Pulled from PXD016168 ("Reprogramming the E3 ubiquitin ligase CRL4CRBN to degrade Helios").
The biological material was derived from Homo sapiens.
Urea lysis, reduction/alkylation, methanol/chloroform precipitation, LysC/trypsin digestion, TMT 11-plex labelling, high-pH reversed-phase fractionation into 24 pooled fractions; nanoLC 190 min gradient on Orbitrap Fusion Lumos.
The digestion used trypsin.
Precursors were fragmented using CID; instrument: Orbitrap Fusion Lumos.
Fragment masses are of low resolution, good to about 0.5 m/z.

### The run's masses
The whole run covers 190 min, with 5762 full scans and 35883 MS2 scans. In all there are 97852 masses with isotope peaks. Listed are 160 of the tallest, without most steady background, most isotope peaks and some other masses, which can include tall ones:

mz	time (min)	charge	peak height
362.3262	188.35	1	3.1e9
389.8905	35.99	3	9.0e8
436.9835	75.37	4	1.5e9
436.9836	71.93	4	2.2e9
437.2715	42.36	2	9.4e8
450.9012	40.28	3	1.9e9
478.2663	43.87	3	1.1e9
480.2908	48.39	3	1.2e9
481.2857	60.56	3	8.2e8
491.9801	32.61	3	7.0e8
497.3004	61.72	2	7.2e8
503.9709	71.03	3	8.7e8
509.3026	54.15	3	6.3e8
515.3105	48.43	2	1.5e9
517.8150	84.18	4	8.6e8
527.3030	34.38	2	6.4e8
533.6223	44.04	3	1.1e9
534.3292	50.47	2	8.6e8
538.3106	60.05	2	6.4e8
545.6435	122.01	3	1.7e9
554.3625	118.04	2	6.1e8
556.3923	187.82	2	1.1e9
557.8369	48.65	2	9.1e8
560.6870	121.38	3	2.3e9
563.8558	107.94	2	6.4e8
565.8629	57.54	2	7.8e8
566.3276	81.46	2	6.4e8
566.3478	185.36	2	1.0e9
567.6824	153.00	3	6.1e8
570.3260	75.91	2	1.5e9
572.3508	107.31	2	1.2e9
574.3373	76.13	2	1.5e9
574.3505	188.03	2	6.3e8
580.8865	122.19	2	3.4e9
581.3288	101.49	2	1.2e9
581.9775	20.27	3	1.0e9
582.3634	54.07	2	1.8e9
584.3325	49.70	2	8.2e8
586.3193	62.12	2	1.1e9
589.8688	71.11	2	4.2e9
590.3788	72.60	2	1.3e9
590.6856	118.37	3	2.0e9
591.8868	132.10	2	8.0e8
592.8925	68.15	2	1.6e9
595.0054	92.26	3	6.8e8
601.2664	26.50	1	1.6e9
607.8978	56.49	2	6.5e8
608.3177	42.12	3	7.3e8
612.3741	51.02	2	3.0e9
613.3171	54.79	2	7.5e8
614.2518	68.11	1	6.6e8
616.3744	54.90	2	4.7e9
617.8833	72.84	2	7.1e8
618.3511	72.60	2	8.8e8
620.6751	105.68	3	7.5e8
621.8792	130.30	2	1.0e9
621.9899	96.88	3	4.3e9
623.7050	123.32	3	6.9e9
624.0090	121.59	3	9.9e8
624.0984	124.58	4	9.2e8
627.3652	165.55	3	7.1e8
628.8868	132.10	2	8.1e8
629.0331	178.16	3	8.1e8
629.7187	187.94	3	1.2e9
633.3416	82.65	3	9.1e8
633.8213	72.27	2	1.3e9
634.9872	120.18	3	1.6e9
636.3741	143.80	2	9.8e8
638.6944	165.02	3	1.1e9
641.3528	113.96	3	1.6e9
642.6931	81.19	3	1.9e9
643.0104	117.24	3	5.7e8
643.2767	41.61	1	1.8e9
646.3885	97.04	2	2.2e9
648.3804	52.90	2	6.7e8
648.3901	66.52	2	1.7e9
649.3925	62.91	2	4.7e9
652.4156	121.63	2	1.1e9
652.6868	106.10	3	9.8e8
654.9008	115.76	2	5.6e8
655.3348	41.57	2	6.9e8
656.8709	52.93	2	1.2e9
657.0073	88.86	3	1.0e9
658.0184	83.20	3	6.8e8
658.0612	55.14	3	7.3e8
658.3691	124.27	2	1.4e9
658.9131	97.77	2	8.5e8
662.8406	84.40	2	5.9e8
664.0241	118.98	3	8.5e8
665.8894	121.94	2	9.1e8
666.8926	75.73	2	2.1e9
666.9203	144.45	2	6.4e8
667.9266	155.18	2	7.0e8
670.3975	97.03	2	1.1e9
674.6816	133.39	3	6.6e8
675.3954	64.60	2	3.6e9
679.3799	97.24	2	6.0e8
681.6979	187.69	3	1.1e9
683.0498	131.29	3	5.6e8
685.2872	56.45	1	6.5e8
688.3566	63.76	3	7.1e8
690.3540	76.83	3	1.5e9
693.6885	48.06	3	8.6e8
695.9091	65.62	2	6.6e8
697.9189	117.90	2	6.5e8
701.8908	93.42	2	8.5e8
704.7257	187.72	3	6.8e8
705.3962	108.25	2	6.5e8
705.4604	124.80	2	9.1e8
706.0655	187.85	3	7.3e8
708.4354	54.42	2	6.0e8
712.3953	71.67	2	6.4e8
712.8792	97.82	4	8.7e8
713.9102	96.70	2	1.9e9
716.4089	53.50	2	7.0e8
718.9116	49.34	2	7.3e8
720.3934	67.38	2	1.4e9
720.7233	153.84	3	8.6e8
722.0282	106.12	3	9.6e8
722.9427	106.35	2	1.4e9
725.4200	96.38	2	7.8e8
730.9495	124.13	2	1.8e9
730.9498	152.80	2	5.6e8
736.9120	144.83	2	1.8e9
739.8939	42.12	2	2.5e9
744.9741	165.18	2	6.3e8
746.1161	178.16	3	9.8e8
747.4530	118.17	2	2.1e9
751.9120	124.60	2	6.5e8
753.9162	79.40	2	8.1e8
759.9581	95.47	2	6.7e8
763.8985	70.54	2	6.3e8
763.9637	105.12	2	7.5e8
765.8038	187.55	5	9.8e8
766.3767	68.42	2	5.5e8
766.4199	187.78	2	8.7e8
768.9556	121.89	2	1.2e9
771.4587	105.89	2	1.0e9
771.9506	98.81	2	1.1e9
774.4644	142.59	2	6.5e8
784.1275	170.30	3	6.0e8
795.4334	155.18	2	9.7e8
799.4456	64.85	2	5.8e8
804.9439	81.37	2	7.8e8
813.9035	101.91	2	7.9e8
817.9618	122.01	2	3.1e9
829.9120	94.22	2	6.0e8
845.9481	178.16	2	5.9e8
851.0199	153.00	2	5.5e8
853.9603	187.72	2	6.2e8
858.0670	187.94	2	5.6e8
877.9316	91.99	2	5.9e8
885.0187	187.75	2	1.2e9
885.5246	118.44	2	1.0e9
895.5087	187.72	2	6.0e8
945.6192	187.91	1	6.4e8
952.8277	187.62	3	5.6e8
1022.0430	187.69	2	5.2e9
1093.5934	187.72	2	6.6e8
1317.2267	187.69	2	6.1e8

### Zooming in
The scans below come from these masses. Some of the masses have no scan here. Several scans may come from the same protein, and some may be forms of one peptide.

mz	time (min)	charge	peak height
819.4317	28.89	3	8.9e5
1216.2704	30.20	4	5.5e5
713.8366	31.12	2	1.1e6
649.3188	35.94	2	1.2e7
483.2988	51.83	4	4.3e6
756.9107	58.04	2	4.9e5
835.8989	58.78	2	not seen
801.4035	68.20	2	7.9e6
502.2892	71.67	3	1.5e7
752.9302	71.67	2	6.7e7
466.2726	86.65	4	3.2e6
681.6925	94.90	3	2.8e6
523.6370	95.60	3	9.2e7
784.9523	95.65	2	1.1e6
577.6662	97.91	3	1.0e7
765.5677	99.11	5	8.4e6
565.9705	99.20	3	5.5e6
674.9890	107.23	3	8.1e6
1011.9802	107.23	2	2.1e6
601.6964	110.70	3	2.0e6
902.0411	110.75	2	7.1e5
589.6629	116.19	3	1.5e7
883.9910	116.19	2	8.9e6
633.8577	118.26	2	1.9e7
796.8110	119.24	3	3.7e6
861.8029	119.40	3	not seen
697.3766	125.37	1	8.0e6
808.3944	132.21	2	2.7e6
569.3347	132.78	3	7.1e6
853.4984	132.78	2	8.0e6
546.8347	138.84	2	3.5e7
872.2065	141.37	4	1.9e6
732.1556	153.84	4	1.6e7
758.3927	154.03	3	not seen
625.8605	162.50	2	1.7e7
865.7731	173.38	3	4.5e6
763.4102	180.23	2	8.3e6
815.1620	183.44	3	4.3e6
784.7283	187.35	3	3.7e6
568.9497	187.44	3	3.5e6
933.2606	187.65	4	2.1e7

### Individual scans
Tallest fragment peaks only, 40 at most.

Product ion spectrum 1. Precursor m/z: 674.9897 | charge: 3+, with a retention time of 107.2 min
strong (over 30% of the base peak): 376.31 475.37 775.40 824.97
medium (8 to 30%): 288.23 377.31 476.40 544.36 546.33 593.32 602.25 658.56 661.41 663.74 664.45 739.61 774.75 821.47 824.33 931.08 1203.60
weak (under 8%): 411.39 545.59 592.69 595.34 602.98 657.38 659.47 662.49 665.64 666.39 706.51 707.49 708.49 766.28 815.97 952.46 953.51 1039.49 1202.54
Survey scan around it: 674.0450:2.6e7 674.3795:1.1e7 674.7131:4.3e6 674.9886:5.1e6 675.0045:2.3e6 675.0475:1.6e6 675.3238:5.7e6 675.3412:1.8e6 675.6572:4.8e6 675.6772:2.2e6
Assigned peaks:
376.31  y1
475.37  y2
658.56  y9++
824.33  b11++
774.75  b10++
377.31  y1 M+1
739.61  b9++ or y10++
602.25  b7++
661.41  y4
476.40  y2 M+1
546.33  y3
821.47  y5
708.49  b3
952.46  b5
411.39  y5++
1202.54  b7
662.49  y4 M+1
1039.49  b6
Sequence: (+229.16)-WEYDESYC(+57.02)DAVK(+229.16) (99%)
From: Glycosaminoglycan xylosylkinase (FAM20B, O75063)

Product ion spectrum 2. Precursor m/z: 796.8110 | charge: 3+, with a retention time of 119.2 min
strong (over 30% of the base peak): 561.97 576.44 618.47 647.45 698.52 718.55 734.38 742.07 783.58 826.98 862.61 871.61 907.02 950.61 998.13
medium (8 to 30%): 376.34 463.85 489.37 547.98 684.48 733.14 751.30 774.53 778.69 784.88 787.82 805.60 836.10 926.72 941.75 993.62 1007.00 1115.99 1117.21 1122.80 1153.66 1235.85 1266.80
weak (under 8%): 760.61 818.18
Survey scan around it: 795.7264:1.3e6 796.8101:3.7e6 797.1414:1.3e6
Assigned peaks:
907.02  b13++
862.61  b12-H2O++
647.45  y4
576.44  y3
698.52  b8++ or b2-H2O
871.61  b12++
618.47  b7++
998.13  b15-H2O++
783.58  b10-H2O++
826.98  b11-H2O++
950.61  b14++
718.55  y5
561.97  b6++
742.07  b9++
836.10  b11++
489.37  y2
805.60  y6
376.34  y1
1153.66  y9
993.62  y8
463.85  b4++
926.72  b4
941.75  b14-H2O++
1235.85  b7
733.14  b9-H2O++
1266.80  y10
1122.80  b6
Sequence: (+229.16)-EK(+229.16)PLPVIC(+57.02)STSAASLK(+229.16) (99%)
From: Sex comb on midleg-like protein 2 (SCML2, Q9UQR0)

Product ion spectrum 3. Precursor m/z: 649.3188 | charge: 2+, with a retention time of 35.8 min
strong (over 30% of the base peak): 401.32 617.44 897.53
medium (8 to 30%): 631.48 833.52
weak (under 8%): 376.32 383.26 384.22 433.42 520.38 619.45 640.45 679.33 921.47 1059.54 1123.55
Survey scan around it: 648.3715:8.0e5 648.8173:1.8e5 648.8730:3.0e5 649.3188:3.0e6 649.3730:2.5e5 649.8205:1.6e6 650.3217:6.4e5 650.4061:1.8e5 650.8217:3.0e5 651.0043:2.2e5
Assigned peaks:
401.32  y3
897.53  b5
640.45  precursor-H2O++
619.45  b3
1123.55  b7
679.33  y5
384.22  y3-NH3
383.26  y3-H2O
921.47  y7
Sequence: (+229.16)-M(+15.99)IEYDPER (99%)
From: H/ACA ribonucleoprotein complex subunit DKC1 (DKC1, O60832)

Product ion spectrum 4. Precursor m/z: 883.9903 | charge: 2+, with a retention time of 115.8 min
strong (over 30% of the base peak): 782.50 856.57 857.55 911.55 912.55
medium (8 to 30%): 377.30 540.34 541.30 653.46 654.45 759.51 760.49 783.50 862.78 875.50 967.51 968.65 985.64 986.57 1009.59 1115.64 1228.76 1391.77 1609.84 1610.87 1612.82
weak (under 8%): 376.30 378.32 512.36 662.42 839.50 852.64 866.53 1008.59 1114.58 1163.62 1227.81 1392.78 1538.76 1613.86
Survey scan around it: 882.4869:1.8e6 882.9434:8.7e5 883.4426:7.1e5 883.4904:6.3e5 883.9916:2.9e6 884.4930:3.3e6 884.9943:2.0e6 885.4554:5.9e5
Assigned peaks:
856.57  y6
911.55  b5
782.50  b4
540.34  b2
1391.77  b10
653.46  b3
759.51  y5
377.30  b1
985.64  y7
967.51  y7-H2O
541.30  b2 M+1
839.50  y6-NH3
1392.78  b10 M+1
376.30  y1
1227.81  y9
512.36  a2
1114.58  y8
662.42  y4
1008.59  b6
Sequence: (+229.16)-FYLEEPPGTQK(+229.16) (99%)
From: 5'-3' exoribonuclease 1 (XRN1, Q8IZH2)

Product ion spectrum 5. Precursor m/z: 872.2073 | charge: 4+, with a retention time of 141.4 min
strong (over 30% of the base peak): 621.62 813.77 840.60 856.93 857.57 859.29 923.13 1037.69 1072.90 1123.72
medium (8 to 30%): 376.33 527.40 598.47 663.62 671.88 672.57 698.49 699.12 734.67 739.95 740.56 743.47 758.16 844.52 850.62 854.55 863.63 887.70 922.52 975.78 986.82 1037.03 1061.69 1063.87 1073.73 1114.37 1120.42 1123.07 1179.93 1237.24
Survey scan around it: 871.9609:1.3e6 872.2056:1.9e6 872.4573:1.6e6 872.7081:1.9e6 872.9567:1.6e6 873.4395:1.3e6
Assigned peaks:
621.62  b10++
840.60  b6
1072.90  y20++
813.77  y15++
856.93  y16++
986.82  y18++
1123.07  y21++
922.52  y17++
887.70  b15++
1037.03  y19++
739.95  y14++
527.40  b3
844.52  y8-NH3
598.47  b4
1179.93  y22++
Sequence: (+229.16)-TPVANQSSNLTATQMSFPVQGVHTVAQTVSR (90%)
From: AT-rich interactive domain-containing protein 2 (ARID2, Q68CP9)

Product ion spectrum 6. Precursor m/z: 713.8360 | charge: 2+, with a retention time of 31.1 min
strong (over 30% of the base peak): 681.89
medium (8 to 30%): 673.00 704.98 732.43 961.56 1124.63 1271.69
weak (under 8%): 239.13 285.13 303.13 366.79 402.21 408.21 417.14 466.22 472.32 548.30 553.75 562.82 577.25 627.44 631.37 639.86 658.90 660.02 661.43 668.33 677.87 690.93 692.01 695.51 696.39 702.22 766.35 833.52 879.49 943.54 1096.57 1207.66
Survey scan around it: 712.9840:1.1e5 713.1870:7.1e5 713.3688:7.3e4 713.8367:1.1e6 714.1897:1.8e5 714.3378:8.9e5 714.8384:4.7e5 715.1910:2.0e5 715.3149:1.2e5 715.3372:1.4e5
Assigned peaks:
1271.69  b9
1124.63  b8
961.56  b7
704.98  precursor-H2O++
732.43  b5
661.43  b4
833.52  b6
695.51  y5
466.22  y3
943.54  b7-H2O
548.30  b3
766.35  y6
303.13  y2
696.39  y5 M+1
Sequence: (+229.16)-C(+57.02)SALATQYM(+15.99)H (99%)
From: MICOS complex subunit MIC19 (CHCHD3, Q9NX63)

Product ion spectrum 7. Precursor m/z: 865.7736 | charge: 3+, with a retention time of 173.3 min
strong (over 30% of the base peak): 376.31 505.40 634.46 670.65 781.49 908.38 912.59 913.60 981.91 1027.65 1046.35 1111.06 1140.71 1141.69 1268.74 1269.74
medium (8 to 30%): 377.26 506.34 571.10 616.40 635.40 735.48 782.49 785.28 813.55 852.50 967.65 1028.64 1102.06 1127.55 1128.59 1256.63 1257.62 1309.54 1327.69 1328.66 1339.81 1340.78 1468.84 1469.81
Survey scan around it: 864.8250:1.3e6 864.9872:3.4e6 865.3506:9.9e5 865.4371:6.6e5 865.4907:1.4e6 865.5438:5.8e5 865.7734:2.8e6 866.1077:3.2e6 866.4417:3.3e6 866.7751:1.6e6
Assigned peaks:
908.38  b15++
634.46  y3
505.40  y2
670.65  b11++
912.59  b7
1268.74  b10
376.31  y1
781.49  y4
981.91  b16++
1269.74  b10 M+1
1140.71  b9
913.60  b7 M+1
1141.69  b9 M+1
1046.35  b17++
1027.65  b8
813.55  b6
635.40  y3 M+1
571.10  b9++
1127.55  y7
782.49  y4 M+1
1128.59  y7 M+1
1468.84  b12
1028.64  b8 M+1
967.65  y6
852.50  y5
506.34  y2 M+1
1328.66  y9 M+1
1327.69  y9
1256.63  y8
616.40  y3-H2O
377.26  y1 M+1
785.28  y11++
1339.81  b11
Sequence: (+229.16)-ILDGNAVDLQAEC(+57.02)DAFEEK(+229.16) (99%)
From: Glucosamine-6-phosphate deaminase 1 (GNPDA1, P46926)

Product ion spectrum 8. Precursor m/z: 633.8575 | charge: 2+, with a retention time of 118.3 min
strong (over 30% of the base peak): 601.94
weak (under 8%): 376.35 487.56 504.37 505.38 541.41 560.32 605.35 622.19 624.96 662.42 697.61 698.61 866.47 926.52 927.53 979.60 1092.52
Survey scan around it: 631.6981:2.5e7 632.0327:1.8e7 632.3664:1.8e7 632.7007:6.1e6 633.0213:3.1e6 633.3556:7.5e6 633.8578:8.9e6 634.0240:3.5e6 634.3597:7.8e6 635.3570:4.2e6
Assigned peaks:
662.42  y5
605.35  b3
624.96  precursor-H2O++
979.60  b6
866.47  b5
Sequence: (+229.16)-LM(+15.99)DNFLIR (90%)
From: E3 ubiquitin-protein ligase RAD18 (RAD18, Q9NS91)

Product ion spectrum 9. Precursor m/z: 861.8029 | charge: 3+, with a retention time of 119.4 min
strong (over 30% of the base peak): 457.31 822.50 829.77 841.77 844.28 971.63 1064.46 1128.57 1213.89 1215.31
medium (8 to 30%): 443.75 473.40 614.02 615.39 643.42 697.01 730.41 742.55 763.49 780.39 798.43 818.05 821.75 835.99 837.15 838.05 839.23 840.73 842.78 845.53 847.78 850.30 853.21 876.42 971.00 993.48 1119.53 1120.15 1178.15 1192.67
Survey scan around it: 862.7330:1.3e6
Assigned peaks:
1128.57  y17++
1064.46  y16++
457.31  b2
971.00  y15++
840.73  b13-H2O++
643.42  b3
730.41  y4
763.49  y11-H2O++
473.40  y2
443.75  y5++
Sequence: (+229.16)-VQWPATQQGMLVERPC(+57.02)PK(+229.16) (85%); something else (15%)
From: Adhesion G protein-coupled receptor L1 (ADGRL1, O94910)

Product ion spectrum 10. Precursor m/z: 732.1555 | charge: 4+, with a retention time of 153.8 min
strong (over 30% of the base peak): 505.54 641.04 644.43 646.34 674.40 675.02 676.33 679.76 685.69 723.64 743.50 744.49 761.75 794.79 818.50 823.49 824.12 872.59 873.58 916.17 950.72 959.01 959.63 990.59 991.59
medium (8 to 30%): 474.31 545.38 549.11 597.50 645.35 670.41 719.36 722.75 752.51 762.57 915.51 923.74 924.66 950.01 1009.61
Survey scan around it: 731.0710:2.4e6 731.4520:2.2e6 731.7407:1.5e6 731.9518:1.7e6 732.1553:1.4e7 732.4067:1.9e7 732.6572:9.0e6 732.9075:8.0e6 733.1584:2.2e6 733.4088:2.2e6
Assigned peaks:
646.34  y15+++
743.50  y6
674.40  b8++
761.75  b17+++
872.59  y7
990.59  b7
644.43  y5
823.49  b11++
873.58  y7 M+1
794.79  b18+++
641.04  y11++
744.49  y6 M+1
685.69  b15+++
991.59  b7 M+1
959.01  b14++
545.38  y4
950.01  b14-H2O++
645.35  y5 M+1
1009.61  y8
915.51  b13++
549.11  y9++
474.31  y3
Sequence: (+229.16)-TGFINLDK(+229.16)PSNPSSHEVVAWIR (99%)
From: H/ACA ribonucleoprotein complex subunit DKC1 (DKC1, O60832)

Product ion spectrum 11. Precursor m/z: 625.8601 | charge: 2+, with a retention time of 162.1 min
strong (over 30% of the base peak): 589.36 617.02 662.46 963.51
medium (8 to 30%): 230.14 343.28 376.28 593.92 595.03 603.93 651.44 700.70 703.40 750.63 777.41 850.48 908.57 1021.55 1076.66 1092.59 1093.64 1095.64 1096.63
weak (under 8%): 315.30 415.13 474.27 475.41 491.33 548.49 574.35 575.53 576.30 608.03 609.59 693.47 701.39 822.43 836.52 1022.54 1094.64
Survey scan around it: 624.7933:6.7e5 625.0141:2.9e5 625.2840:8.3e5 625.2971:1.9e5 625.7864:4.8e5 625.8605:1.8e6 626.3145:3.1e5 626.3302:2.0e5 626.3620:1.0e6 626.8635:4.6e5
Compared with scan 8, this peptide measures about 15.99 Da lighter. Shared peaks include scan 8's y5. Moved by the same mass: that scan's b3 to 589.36, b5 to 850.48, b6 to 963.51.
Assigned peaks:
662.46  y5
589.36  b3
617.02  precursor-H2O++
963.51  b6
1076.66  b7
850.48  b5
908.57  y7
703.40  b4
343.28  b1
777.41  y6
474.27  b2
315.30  a1
548.49  y4
822.43  a5
Sequence: (+229.16)-LMDNFLIR (99%)
From: E3 ubiquitin-protein ligase RAD18 (RAD18, Q9NS91)

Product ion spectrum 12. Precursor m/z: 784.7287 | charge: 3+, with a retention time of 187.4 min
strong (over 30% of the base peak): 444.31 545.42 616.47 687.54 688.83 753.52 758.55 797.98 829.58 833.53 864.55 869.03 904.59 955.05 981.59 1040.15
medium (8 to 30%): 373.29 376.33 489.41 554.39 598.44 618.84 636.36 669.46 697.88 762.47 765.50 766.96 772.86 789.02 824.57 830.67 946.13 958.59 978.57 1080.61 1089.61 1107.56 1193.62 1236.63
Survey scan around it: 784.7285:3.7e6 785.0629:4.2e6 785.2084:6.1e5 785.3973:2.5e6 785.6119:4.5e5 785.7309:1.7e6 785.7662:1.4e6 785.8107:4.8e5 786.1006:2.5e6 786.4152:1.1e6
Assigned peaks:
833.53  b13++
869.03  b14++
753.52  b11-H2O++
687.54  y7
616.47  y6
955.05  b16++
545.42  y5
904.59  b15++
758.55  y8
797.98  b12++
1040.15  b18++
444.31  y4
829.58  y9
864.55  b5
688.83  b10-H2O++
1089.61  b7-H2O or b19++
373.29  y3
1236.63  b8
824.57  b13-H2O++
697.88  b10++
765.50  b4
1107.56  b7
1080.61  b19-H2O++
762.47  b11++
958.59  y10
946.13  b16-H2O++
978.57  b6
598.44  y6-H2O
636.36  b3
830.67  y9 M+1
554.39  b7++
618.84  b8++
669.46  y7-H2O
789.02  b12-H2O++
Sequence: (+229.16)-C(+57.02)FVEVNEEGTEAAAATAVVR (99%)
From: Serpin B8 (SERPINB8, P50452)

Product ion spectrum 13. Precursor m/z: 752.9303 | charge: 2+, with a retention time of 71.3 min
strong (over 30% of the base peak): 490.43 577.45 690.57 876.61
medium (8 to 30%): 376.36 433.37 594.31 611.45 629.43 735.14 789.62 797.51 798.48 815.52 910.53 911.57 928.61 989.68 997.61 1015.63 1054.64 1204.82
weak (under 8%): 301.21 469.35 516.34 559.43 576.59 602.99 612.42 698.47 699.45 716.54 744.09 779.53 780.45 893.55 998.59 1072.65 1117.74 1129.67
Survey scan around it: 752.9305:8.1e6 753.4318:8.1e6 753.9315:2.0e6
Assigned peaks:
690.57  y5
577.45  y4
876.61  y7
490.43  y3
928.61  b9
797.51  b8-H2O
1015.63  b10
629.43  b6
989.68  y8
433.37  y2
1204.82  y10
789.62  y6
997.61  b10-H2O
815.52  b8
910.53  b9-H2O
611.45  b6-H2O
376.36  y1
1054.64  b11-H2O
1129.67  b12
716.54  b7
1117.74  y9
744.09  precursor-H2O++
1072.65  b11
301.21  b3
602.99  y10++
699.45  b7-NH3
698.47  b7-H2O
516.34  b5
Sequence: NSVSQISVLSGGK(+229.16) (99%)
From: Actin-related protein 2/3 complex subunit 1B (ARPC1B, O15143)

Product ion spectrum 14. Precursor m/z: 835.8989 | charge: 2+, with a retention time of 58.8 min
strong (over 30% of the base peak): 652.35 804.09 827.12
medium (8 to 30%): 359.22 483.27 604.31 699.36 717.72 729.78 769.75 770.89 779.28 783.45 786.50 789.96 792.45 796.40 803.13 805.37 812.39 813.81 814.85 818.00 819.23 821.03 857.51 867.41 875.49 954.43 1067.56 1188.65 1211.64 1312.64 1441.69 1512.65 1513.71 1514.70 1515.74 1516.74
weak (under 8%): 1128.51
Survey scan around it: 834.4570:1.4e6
Assigned peaks:
827.12  precursor-H2O++
875.49  b7
1312.64  y12
796.40  y6
954.43  y8
857.51  b7-H2O
699.36  y5
604.31  b4
1188.65  b10
1211.64  y11
1067.56  y9
483.27  y3
359.22  b1
779.28  y6-NH3
867.41  y7
786.50  b6-H2O
Sequence: (+229.16)-ETGSISAPSEC(+57.02)FR(+0.98) (40%); something else (60%)
From: Sex comb on midleg-like protein 2 (SCML2, Q9UQR0), if the peptide is right

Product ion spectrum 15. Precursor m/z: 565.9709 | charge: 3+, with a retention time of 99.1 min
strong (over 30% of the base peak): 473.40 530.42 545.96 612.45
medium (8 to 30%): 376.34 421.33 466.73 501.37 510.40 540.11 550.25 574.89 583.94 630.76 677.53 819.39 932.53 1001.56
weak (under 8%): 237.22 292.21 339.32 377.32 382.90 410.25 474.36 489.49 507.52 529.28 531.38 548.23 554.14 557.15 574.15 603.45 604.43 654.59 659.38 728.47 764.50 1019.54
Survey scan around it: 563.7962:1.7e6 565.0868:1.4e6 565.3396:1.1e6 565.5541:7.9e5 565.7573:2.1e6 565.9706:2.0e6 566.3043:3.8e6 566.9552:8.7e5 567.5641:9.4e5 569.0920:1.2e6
Assigned peaks:
612.45  b9++
473.40  y2
530.42  y3
545.96  y8-H2O++
574.89  b8-H2O++
501.37  b7-H2O++
510.40  b7++ or y7-H2O++
376.34  y1
466.73  b6++
677.53  y4
819.39  b5
1001.56  b7-H2O
932.53  b6
583.94  b8++
764.50  y5
410.25  b5++
531.38  y3 M+1
382.90  y5++
659.38  b4
237.22  y2++
474.36  y2 M+1
339.32  y4++
1019.54  b7
377.32  y1 M+1
Sequence: (+229.16)-C(+57.02)TPAC(+57.02)ISFGPK(+229.16) (99%)
From: Heat shock 70 kDa protein 4 (HSPA4, P34932)

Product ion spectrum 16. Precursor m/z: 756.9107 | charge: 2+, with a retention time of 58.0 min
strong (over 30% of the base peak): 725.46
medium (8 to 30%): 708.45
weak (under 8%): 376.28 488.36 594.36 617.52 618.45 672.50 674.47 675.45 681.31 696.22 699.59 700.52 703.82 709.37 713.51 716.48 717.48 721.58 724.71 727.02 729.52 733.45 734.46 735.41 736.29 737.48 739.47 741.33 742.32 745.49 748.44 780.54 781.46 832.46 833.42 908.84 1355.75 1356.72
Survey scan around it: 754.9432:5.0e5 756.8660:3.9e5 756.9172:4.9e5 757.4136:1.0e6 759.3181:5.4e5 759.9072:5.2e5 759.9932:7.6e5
Assigned peaks:
733.45  b5
376.28  y1
832.46  b6
Sequence: (+229.16)-GVTMDVGM(+15.99)TK(+229.16) (90%)
From: HBS1-like protein (HBS1L, Q9Y450)

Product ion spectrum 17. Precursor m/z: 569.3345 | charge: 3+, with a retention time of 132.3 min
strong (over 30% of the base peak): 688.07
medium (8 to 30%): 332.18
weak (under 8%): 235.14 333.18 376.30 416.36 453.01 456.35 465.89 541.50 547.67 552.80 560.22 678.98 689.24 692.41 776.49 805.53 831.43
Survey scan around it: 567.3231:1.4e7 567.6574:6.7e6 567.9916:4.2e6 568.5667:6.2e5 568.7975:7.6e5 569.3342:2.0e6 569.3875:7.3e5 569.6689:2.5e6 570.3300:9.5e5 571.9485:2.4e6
Assigned peaks:
688.07  b9++
332.18  y3
465.89  b7++
776.49  y5
416.36  b6++
235.14  y2
Sequence: (+229.16)-LAVNFGVSK(+229.16)PSE (90%)
From: 5'-3' exoribonuclease 1 (XRN1, Q8IZH2)

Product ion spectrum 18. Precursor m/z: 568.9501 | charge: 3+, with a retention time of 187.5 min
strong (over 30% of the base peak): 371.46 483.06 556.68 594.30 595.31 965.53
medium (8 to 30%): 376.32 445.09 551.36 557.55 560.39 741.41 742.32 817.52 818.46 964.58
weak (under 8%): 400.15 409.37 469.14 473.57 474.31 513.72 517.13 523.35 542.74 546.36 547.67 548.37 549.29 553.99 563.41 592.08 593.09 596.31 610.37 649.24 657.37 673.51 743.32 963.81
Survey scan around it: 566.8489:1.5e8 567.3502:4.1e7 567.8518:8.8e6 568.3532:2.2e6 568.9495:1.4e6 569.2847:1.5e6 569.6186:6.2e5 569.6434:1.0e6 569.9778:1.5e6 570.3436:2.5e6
Assigned peaks: none made
Sequence: no reliable match

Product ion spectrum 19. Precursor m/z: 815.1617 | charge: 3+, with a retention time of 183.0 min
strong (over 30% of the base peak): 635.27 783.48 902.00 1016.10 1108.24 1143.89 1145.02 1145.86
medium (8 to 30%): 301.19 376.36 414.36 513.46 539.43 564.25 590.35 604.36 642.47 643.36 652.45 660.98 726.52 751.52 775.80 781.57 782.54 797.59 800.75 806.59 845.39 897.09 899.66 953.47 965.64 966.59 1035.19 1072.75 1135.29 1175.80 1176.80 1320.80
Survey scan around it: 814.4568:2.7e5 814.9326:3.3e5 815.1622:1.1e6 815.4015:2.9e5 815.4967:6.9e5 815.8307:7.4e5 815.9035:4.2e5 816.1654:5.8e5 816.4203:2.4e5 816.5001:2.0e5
Assigned peaks:
902.00  y13++
635.27  b9++
642.47  b4
652.45  y3
376.36  y1
1175.80  y8
539.43  y2
781.57  y4
953.47  b15++
414.36  b2
301.19  b1
775.80  b12++
643.36  b4 M+1
513.46  b3
845.39  y12++
965.64  y6
Sequence: (+229.16)-ALVELQTQRPIALELYK(+229.16) (99%)
From: HBS1-like protein (HBS1L, Q9Y450)

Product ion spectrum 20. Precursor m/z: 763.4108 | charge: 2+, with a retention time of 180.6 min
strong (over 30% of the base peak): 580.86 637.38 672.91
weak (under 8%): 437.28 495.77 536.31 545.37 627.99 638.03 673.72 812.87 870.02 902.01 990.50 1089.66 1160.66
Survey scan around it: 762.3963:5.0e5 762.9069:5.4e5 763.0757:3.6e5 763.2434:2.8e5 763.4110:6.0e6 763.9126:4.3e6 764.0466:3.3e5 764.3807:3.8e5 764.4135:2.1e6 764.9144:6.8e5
Assigned peaks:
1089.66  b8
1160.66  b9
990.50  b7
437.28  y4
536.31  y5
Sequence: (+229.16)-LMNETTAVALAY (90%)
From: Heat shock 70 kDa protein 4 (HSPA4, P34932) (or a close relative)

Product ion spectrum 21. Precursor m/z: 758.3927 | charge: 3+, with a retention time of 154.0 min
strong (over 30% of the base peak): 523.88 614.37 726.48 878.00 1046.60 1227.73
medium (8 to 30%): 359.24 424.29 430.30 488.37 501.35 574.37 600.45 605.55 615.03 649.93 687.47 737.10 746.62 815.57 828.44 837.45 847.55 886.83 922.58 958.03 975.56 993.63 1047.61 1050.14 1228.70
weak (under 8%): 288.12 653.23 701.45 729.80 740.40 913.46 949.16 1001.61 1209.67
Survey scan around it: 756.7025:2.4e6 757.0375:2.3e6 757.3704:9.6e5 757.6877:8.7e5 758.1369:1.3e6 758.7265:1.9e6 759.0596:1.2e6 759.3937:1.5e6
Assigned peaks:
614.37  y12++
523.88  b7++
1046.60  b7
1227.73  y12
878.00  b14-H2O++
605.55  y12-H2O++
687.47  b4
837.45  b13++
993.63  b17++
501.35  y5
922.58  b15++
1050.14  b18++
958.03  b16++
975.56  b6
649.93  y13++
430.30  y4
488.37  b6++
574.37  b3
424.29  b5++
815.57  y8
886.83  b14++
600.45  y6
359.24  y3
1228.70  y12 M+1
1047.61  b7 M+1
847.55  b5
828.44  b13-H2O++
1209.67  y12-H2O
729.80  b11++
1001.61  y10
701.45  y7
949.16  b16-H2O++
288.12  y2
913.46  b15-H2O++
Sequence: (+229.16)-ALC(+57.02)LC(+57.02)QAPEDANTVAAALR (99%)
From: Bifunctional peptidase and arginyl-hydroxylase JMJD5 (KDM8, Q8N371)

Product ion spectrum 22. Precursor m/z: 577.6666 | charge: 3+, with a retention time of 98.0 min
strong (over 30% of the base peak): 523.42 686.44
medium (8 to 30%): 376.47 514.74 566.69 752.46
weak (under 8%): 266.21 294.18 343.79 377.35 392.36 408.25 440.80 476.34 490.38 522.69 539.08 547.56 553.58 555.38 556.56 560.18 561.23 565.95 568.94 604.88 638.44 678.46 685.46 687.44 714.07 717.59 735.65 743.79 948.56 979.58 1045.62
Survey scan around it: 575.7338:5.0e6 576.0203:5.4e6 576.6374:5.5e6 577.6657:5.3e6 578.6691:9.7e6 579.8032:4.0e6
Assigned peaks:
523.42  y2
686.44  b4
376.47  y1 or y4++
514.74  y7-NH3++ or y7-H2O++
752.46  y4
490.38  b7++
638.44  y3
979.58  b7
1045.62  y7
440.80  b6++
392.36  b5++
948.56  y6
604.88  b9++
Sequence: (+229.16)-QSQIPPVNDFK(+229.16) (99%)
From: Sex comb on midleg-like protein 2 (SCML2, Q9UQR0)

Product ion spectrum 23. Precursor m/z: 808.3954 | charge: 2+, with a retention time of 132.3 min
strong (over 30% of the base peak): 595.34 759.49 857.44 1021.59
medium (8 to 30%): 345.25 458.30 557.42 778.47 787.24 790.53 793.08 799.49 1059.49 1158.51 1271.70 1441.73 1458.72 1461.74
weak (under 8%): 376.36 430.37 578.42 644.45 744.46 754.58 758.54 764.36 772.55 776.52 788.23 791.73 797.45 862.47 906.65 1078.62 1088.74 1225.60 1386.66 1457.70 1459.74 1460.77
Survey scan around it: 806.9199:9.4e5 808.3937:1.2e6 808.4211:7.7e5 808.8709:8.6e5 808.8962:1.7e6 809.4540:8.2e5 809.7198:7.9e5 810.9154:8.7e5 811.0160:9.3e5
Assigned peaks:
595.34  y5
1021.59  b7
759.49  b5
857.44  y7
799.49  precursor-H2O++
557.42  b3
1059.49  y9
345.25  b1
1271.70  y11
458.30  b2
1158.51  y10
1441.73  b11
1078.62  b8
644.45  b4
1225.60  b9
578.42  y5-NH3
430.37  a2
906.65  b6
Sequence: (+229.16)-DLVSDFDGFSER (99%)
From: Adenylosuccinate synthetase isozyme 2 (ADSS2, P30520)

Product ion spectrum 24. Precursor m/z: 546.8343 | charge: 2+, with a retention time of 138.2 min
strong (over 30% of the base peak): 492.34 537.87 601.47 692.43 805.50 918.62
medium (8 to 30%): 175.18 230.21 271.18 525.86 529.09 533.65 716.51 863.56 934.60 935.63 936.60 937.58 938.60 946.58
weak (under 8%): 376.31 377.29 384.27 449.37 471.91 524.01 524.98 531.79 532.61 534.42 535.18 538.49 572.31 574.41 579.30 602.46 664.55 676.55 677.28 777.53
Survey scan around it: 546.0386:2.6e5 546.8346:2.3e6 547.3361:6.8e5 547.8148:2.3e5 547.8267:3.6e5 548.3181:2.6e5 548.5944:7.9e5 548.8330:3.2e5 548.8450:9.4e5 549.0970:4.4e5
Assigned peaks:
601.47  y5
492.34  b2
805.50  b5
918.62  b6
537.87  precursor-H2O++
692.43  b4
175.18  y1
716.51  y6
271.18  y2-NH3
579.30  b3
377.29  b1
777.53  a5
384.27  y3-NH3
602.46  y5 M+1
Sequence: (+229.16)-FDSLLLR (99%)
From: Zinc finger CCCH-type with G patch domain-containing protein (ZGPAT, Q8N5A5)

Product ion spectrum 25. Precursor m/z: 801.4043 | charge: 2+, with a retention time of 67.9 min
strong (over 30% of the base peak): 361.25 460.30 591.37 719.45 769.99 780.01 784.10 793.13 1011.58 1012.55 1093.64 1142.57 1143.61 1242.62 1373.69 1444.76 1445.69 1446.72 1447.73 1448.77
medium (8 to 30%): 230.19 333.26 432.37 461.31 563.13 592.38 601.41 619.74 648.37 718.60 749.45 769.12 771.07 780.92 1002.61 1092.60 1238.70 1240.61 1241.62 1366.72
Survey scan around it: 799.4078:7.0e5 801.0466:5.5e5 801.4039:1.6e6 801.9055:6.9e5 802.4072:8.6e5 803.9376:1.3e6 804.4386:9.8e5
Assigned peaks:
460.30  b2
361.25  b1
1142.57  y10
591.37  b3
1011.58  y9
1241.62  y11
1092.60  b8
432.37  a2
333.26  a1
648.37  b4
749.45  b5
Sequence: (+229.16)-MVMGTTNQFSTR (99%)
From: Endoplasmic reticulum aminopeptidase 1 (ERAP1, Q9NZ08)

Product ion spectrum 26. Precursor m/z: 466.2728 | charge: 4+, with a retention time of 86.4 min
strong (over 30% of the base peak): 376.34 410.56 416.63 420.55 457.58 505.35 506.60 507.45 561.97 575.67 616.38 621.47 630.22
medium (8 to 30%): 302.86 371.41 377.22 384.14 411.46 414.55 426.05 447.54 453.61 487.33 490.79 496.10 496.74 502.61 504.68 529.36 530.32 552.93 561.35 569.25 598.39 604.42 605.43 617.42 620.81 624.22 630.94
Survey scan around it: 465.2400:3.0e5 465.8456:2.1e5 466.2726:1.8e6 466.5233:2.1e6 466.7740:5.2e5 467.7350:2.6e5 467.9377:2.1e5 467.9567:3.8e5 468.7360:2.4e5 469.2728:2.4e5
Assigned peaks:
505.35  y2
630.22  b9++
616.38  b3
420.55  b9+++
376.34  y1
575.67  y8++
604.42  y3
561.35  b8++
617.42  b3 M+1
529.36  b2
371.41  y4++
605.43  y3 M+1
377.22  y1 M+1
598.39  b3-H2O
487.33  y2-H2O
Sequence: (+229.16)-WLSPHSALHVEK(+229.16) (99%)
From: Run domain Beclin-1-interacting and cysteine-rich domain-containing protein (RUBCN, Q92622)

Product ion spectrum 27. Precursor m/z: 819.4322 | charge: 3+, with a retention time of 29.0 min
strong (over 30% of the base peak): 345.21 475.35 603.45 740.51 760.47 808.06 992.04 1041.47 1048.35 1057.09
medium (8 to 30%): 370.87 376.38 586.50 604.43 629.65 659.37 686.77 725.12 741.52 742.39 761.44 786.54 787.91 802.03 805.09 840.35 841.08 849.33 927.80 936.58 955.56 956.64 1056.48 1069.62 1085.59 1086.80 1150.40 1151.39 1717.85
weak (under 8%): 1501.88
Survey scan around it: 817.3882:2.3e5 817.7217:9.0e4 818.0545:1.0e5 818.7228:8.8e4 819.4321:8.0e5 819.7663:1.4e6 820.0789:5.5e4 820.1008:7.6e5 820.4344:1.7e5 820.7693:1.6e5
Assigned peaks:
345.21  b1
740.51  y4
603.45  y3
1041.47  b17++
760.47  b5
475.35  y2
376.38  y1
849.33  y13++
956.64  b7
927.80  b15++
741.52  y4 M+1
761.44  b5 M+1
686.77  y10++
955.56  y6
370.87  y4++
659.37  b4
1056.48  y17++
1085.59  b8
604.43  y3 M+1
629.65  y9++
1069.62  y7
1501.88  b12
Sequence: (+229.16)-N(+0.98)SVQTPVENSTNSQHQVK(+229.16) (90%); (+229.16)-NSVQ(+0.98)TPVENSTNSQHQVK(+229.16) (5%)
The fragments leave the site open.
From: Probable ATP-dependent RNA helicase DDX20 (DDX20, Q9UHI6)

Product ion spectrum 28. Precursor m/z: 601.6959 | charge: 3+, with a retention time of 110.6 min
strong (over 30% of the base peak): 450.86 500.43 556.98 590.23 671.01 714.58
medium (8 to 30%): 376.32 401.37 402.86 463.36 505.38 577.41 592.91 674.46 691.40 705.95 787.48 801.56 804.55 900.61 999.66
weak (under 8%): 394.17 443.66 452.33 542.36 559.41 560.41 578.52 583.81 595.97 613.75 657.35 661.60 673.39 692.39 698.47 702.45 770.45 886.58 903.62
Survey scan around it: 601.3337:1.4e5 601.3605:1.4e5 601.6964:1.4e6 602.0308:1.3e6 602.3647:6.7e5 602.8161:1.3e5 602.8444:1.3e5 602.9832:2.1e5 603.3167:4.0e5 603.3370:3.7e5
Assigned peaks:
500.43  b8++
556.98  b9++
450.86  b7++
714.58  b12++
671.01  b11++
691.40  y4
376.32  y1
463.36  y2
577.41  y3
900.61  b7
401.37  b6++
674.46  y4-NH3 or a5
999.66  b8
787.48  y5-NH3
804.55  y5
801.56  b6
402.86  y5++
452.33  y6++
903.62  y6
702.45  b5
886.58  y6-NH3
692.39  y4 M+1
542.36  y8-H2O++
673.39  y4-H2O
578.52  y3 M+1
559.41  y3-H2O
Sequence: (+229.16)-GTSLNVVVLNNSK(+229.16) (99%)
From: Fucose-1-phosphate guanylyltransferase (FPGT, O14772)

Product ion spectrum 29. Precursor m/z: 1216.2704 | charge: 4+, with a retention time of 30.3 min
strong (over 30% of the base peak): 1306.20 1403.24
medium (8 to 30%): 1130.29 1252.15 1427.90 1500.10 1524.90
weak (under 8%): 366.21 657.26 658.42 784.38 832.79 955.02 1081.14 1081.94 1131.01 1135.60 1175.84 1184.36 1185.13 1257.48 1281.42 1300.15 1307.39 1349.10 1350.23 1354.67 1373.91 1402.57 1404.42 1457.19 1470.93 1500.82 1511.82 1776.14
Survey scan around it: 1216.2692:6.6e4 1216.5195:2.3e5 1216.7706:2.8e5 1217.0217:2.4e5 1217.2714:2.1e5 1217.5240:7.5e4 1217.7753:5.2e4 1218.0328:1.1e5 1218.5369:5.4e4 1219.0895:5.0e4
Assigned peaks: none made
Sequence: not identified

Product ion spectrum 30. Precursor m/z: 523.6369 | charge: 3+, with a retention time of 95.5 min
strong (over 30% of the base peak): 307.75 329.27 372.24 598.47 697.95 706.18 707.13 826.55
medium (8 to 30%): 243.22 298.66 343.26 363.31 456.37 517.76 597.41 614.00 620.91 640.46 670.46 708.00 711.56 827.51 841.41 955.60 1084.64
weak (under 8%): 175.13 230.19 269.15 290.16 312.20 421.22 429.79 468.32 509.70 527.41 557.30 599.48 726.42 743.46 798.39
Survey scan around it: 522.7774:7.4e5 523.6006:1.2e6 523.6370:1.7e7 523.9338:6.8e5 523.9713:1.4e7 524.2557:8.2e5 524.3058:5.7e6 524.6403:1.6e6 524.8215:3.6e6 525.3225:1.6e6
Assigned peaks:
372.24  y6++
307.75  y5++
826.55  b6
598.47  b4
697.95  b11++
329.27  y3
620.91  b9++
363.31  y6-H2O++
243.22  y4++
614.00  y11++
955.60  b7
456.37  b2
711.56  b5
597.41  y5-NH3
343.26  b1
841.41  y7-NH3
517.76  precursor-H2O+++
1084.64  b8
827.51  b6 M+1
527.41  b3
726.42  y6-NH3
175.13  y1
468.32  y4-NH3
429.79  y7++
743.46  y6
557.30  y10++
312.20  y3-NH3
599.48  b4 M+1
Sequence: (+229.16)-LLAALDEERPGR (99%)
From: Zinc finger CCCH-type with G patch domain-containing protein (ZGPAT, Q8N5A5)

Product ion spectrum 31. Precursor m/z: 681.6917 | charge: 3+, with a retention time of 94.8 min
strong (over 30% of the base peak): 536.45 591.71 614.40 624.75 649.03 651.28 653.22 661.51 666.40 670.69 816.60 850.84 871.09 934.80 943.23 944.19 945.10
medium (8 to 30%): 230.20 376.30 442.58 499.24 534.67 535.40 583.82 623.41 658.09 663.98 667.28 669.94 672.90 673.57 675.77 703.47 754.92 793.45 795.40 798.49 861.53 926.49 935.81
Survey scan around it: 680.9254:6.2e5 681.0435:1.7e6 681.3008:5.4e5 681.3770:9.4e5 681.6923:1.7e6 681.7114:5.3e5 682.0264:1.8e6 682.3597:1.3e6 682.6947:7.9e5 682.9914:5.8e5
Assigned peaks:
614.40  b3
850.84  y12++
536.45  y2
624.75  b8++
623.41  y3
926.49  y6
793.45  y11++
376.30  y1
795.40  y5
Sequence: (+229.16)-LDRPC(+57.02)FVMTASC(+57.02)K(+229.16) (99%)
From: Trafficking protein particle complex subunit 14 (TRAPPC14, Q8WVR3)

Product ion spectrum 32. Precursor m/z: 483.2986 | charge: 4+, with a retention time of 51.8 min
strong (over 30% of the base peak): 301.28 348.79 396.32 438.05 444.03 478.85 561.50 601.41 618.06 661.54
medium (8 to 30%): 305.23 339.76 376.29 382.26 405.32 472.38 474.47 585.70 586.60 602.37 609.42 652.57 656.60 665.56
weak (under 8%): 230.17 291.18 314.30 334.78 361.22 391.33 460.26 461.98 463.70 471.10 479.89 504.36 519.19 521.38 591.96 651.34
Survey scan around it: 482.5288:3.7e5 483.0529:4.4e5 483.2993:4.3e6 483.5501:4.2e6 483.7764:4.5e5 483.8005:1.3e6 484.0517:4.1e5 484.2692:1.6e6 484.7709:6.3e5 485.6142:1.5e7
Assigned peaks:
561.50  y5++
601.41  y3
618.06  y6++
661.54  y7++
301.28  y3++
348.79  b4++
396.32  b5-H2O++
478.85  precursor-H2O++++
665.56  b7++
656.60  b7-H2O++
305.23  b3++
472.38  b2
405.32  b5++
609.42  b3
602.37  y3 M+1
376.29  y1
652.57  y7-H2O++
504.36  y2
Sequence: (+229.16)-LEHSLYK(+229.16)PQK(+229.16) (99%)
From: BRCA1-A complex subunit Abraxas 1 (ABRAXAS1, Q6UWZ7)

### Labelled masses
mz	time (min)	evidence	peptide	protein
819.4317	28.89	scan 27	(+229.16)-N(+0.98)SVQTPVENSTNSQHQVK(+229.16) (site uncertain)	DDX20
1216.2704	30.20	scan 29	unassigned	-
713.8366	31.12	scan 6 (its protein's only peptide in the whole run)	(+229.16)-C(+57.02)SALATQYM(+15.99)H	CHCHD3 (rests on one peptide)
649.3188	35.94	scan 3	(+229.16)-M(+15.99)IEYDPER	DKC1
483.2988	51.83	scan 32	(+229.16)-LEHSLYK(+229.16)PQK(+229.16)	ABRAXAS1
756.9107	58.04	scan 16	(+229.16)-GVTMDVGM(+15.99)TK(+229.16)	HBS1L
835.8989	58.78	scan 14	(+229.16)-ETGSISAPSEC(+57.02)FR(+0.98) (only a guess)	SCML2, if the peptide is right
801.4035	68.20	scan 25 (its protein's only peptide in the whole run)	(+229.16)-MVMGTTNQFSTR	ERAP1 (rests on one peptide)
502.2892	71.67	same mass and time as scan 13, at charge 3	NSVSQISVLSGGK(+229.16)	ARPC1B
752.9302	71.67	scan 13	NSVSQISVLSGGK(+229.16)	ARPC1B
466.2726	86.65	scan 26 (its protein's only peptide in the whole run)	(+229.16)-WLSPHSALHVEK(+229.16)	RUBCN (rests on one peptide)
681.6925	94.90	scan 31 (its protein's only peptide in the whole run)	(+229.16)-LDRPC(+57.02)FVMTASC(+57.02)K(+229.16)	TRAPPC14 (rests on one peptide)
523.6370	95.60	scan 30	(+229.16)-LLAALDEERPGR	ZGPAT
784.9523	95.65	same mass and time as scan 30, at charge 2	(+229.16)-LLAALDEERPGR	ZGPAT
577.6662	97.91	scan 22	(+229.16)-QSQIPPVNDFK(+229.16)	SCML2
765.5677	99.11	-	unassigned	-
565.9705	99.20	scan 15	(+229.16)-C(+57.02)TPAC(+57.02)ISFGPK(+229.16)	HSPA4
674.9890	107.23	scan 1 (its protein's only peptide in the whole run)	(+229.16)-WEYDESYC(+57.02)DAVK(+229.16)	FAM20B (rests on one peptide)
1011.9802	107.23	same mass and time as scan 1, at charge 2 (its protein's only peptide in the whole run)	(+229.16)-WEYDESYC(+57.02)DAVK(+229.16)	FAM20B (rests on one peptide)
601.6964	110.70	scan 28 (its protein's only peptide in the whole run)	(+229.16)-GTSLNVVVLNNSK(+229.16)	FPGT (rests on one peptide)
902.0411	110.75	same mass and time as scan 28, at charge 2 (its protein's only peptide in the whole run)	(+229.16)-GTSLNVVVLNNSK(+229.16)	FPGT (rests on one peptide)
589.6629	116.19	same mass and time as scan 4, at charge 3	(+229.16)-FYLEEPPGTQK(+229.16)	XRN1
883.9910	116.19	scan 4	(+229.16)-FYLEEPPGTQK(+229.16)	XRN1
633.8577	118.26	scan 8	(+229.16)-LM(+15.99)DNFLIR	RAD18
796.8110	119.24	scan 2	(+229.16)-EK(+229.16)PLPVIC(+57.02)STSAASLK(+229.16)	SCML2
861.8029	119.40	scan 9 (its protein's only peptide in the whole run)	(+229.16)-VQWPATQQGMLVERPC(+57.02)PK(+229.16)	ADGRL1 (rests on one peptide)
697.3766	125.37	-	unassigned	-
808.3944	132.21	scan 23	(+229.16)-DLVSDFDGFSER	ADSS2
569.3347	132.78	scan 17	(+229.16)-LAVNFGVSK(+229.16)PSE	XRN1
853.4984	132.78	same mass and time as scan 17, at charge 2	(+229.16)-LAVNFGVSK(+229.16)PSE	XRN1
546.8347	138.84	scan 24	(+229.16)-FDSLLLR	ZGPAT
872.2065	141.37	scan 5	(+229.16)-TPVANQSSNLTATQMSFPVQGVHTVAQTVSR	ARID2
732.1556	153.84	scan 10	(+229.16)-TGFINLDK(+229.16)PSNPSSHEVVAWIR	DKC1
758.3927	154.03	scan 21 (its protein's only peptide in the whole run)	(+229.16)-ALC(+57.02)LC(+57.02)QAPEDANTVAAALR	KDM8 (rests on one peptide)
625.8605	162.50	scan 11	(+229.16)-LMDNFLIR	RAD18
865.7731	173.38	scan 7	(+229.16)-ILDGNAVDLQAEC(+57.02)DAFEEK(+229.16)	GNPDA1
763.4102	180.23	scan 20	(+229.16)-LMNETTAVALAY	HSPA4 (or a close relative)
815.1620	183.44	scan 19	(+229.16)-ALVELQTQRPIALELYK(+229.16)	HBS1L
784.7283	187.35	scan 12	(+229.16)-C(+57.02)FVEVNEEGTEAAAATAVVR	SERPINB8
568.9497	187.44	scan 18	unassigned	-
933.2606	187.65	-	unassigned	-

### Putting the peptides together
- Scans 2 and 22: 2 peptides of Sex comb on midleg-like protein 2 (SCML2, Q9UQR0). These scans cover residues 54-64 and 317-332 of its 700 residues. Scan 14 may belong here too.
- Scans 3 and 10: 2 peptides of H/ACA ribonucleoprotein complex subunit DKC1 (DKC1, O60832). These scans cover residues 89-110 and 204-211 of its 514 residues.
- Scans 4 and 17: 2 peptides of 5'-3' exoribonuclease 1 (XRN1, Q8IZH2). These scans cover residues 737-747 and 1695-1706 of its 1706 residues.
- Scans 15 and 20: 2 peptides of Heat shock 70 kDa protein 4 (HSPA4, P34932). These scans cover residues 34-44 and 170-181 of its 840 residues. 1 of the peptides could also come from a close relative.
- Scans 16 and 19: 2 peptides of HBS1-like protein (HBS1L, Q9Y450). These scans cover residues 323-332 and 641-657 of its 684 residues.
- Scans 24 and 30: 2 peptides of Zinc finger CCCH-type with G patch domain-containing protein (ZGPAT, Q8N5A5). These scans cover residues 62-73 and 250-256 of its 531 residues.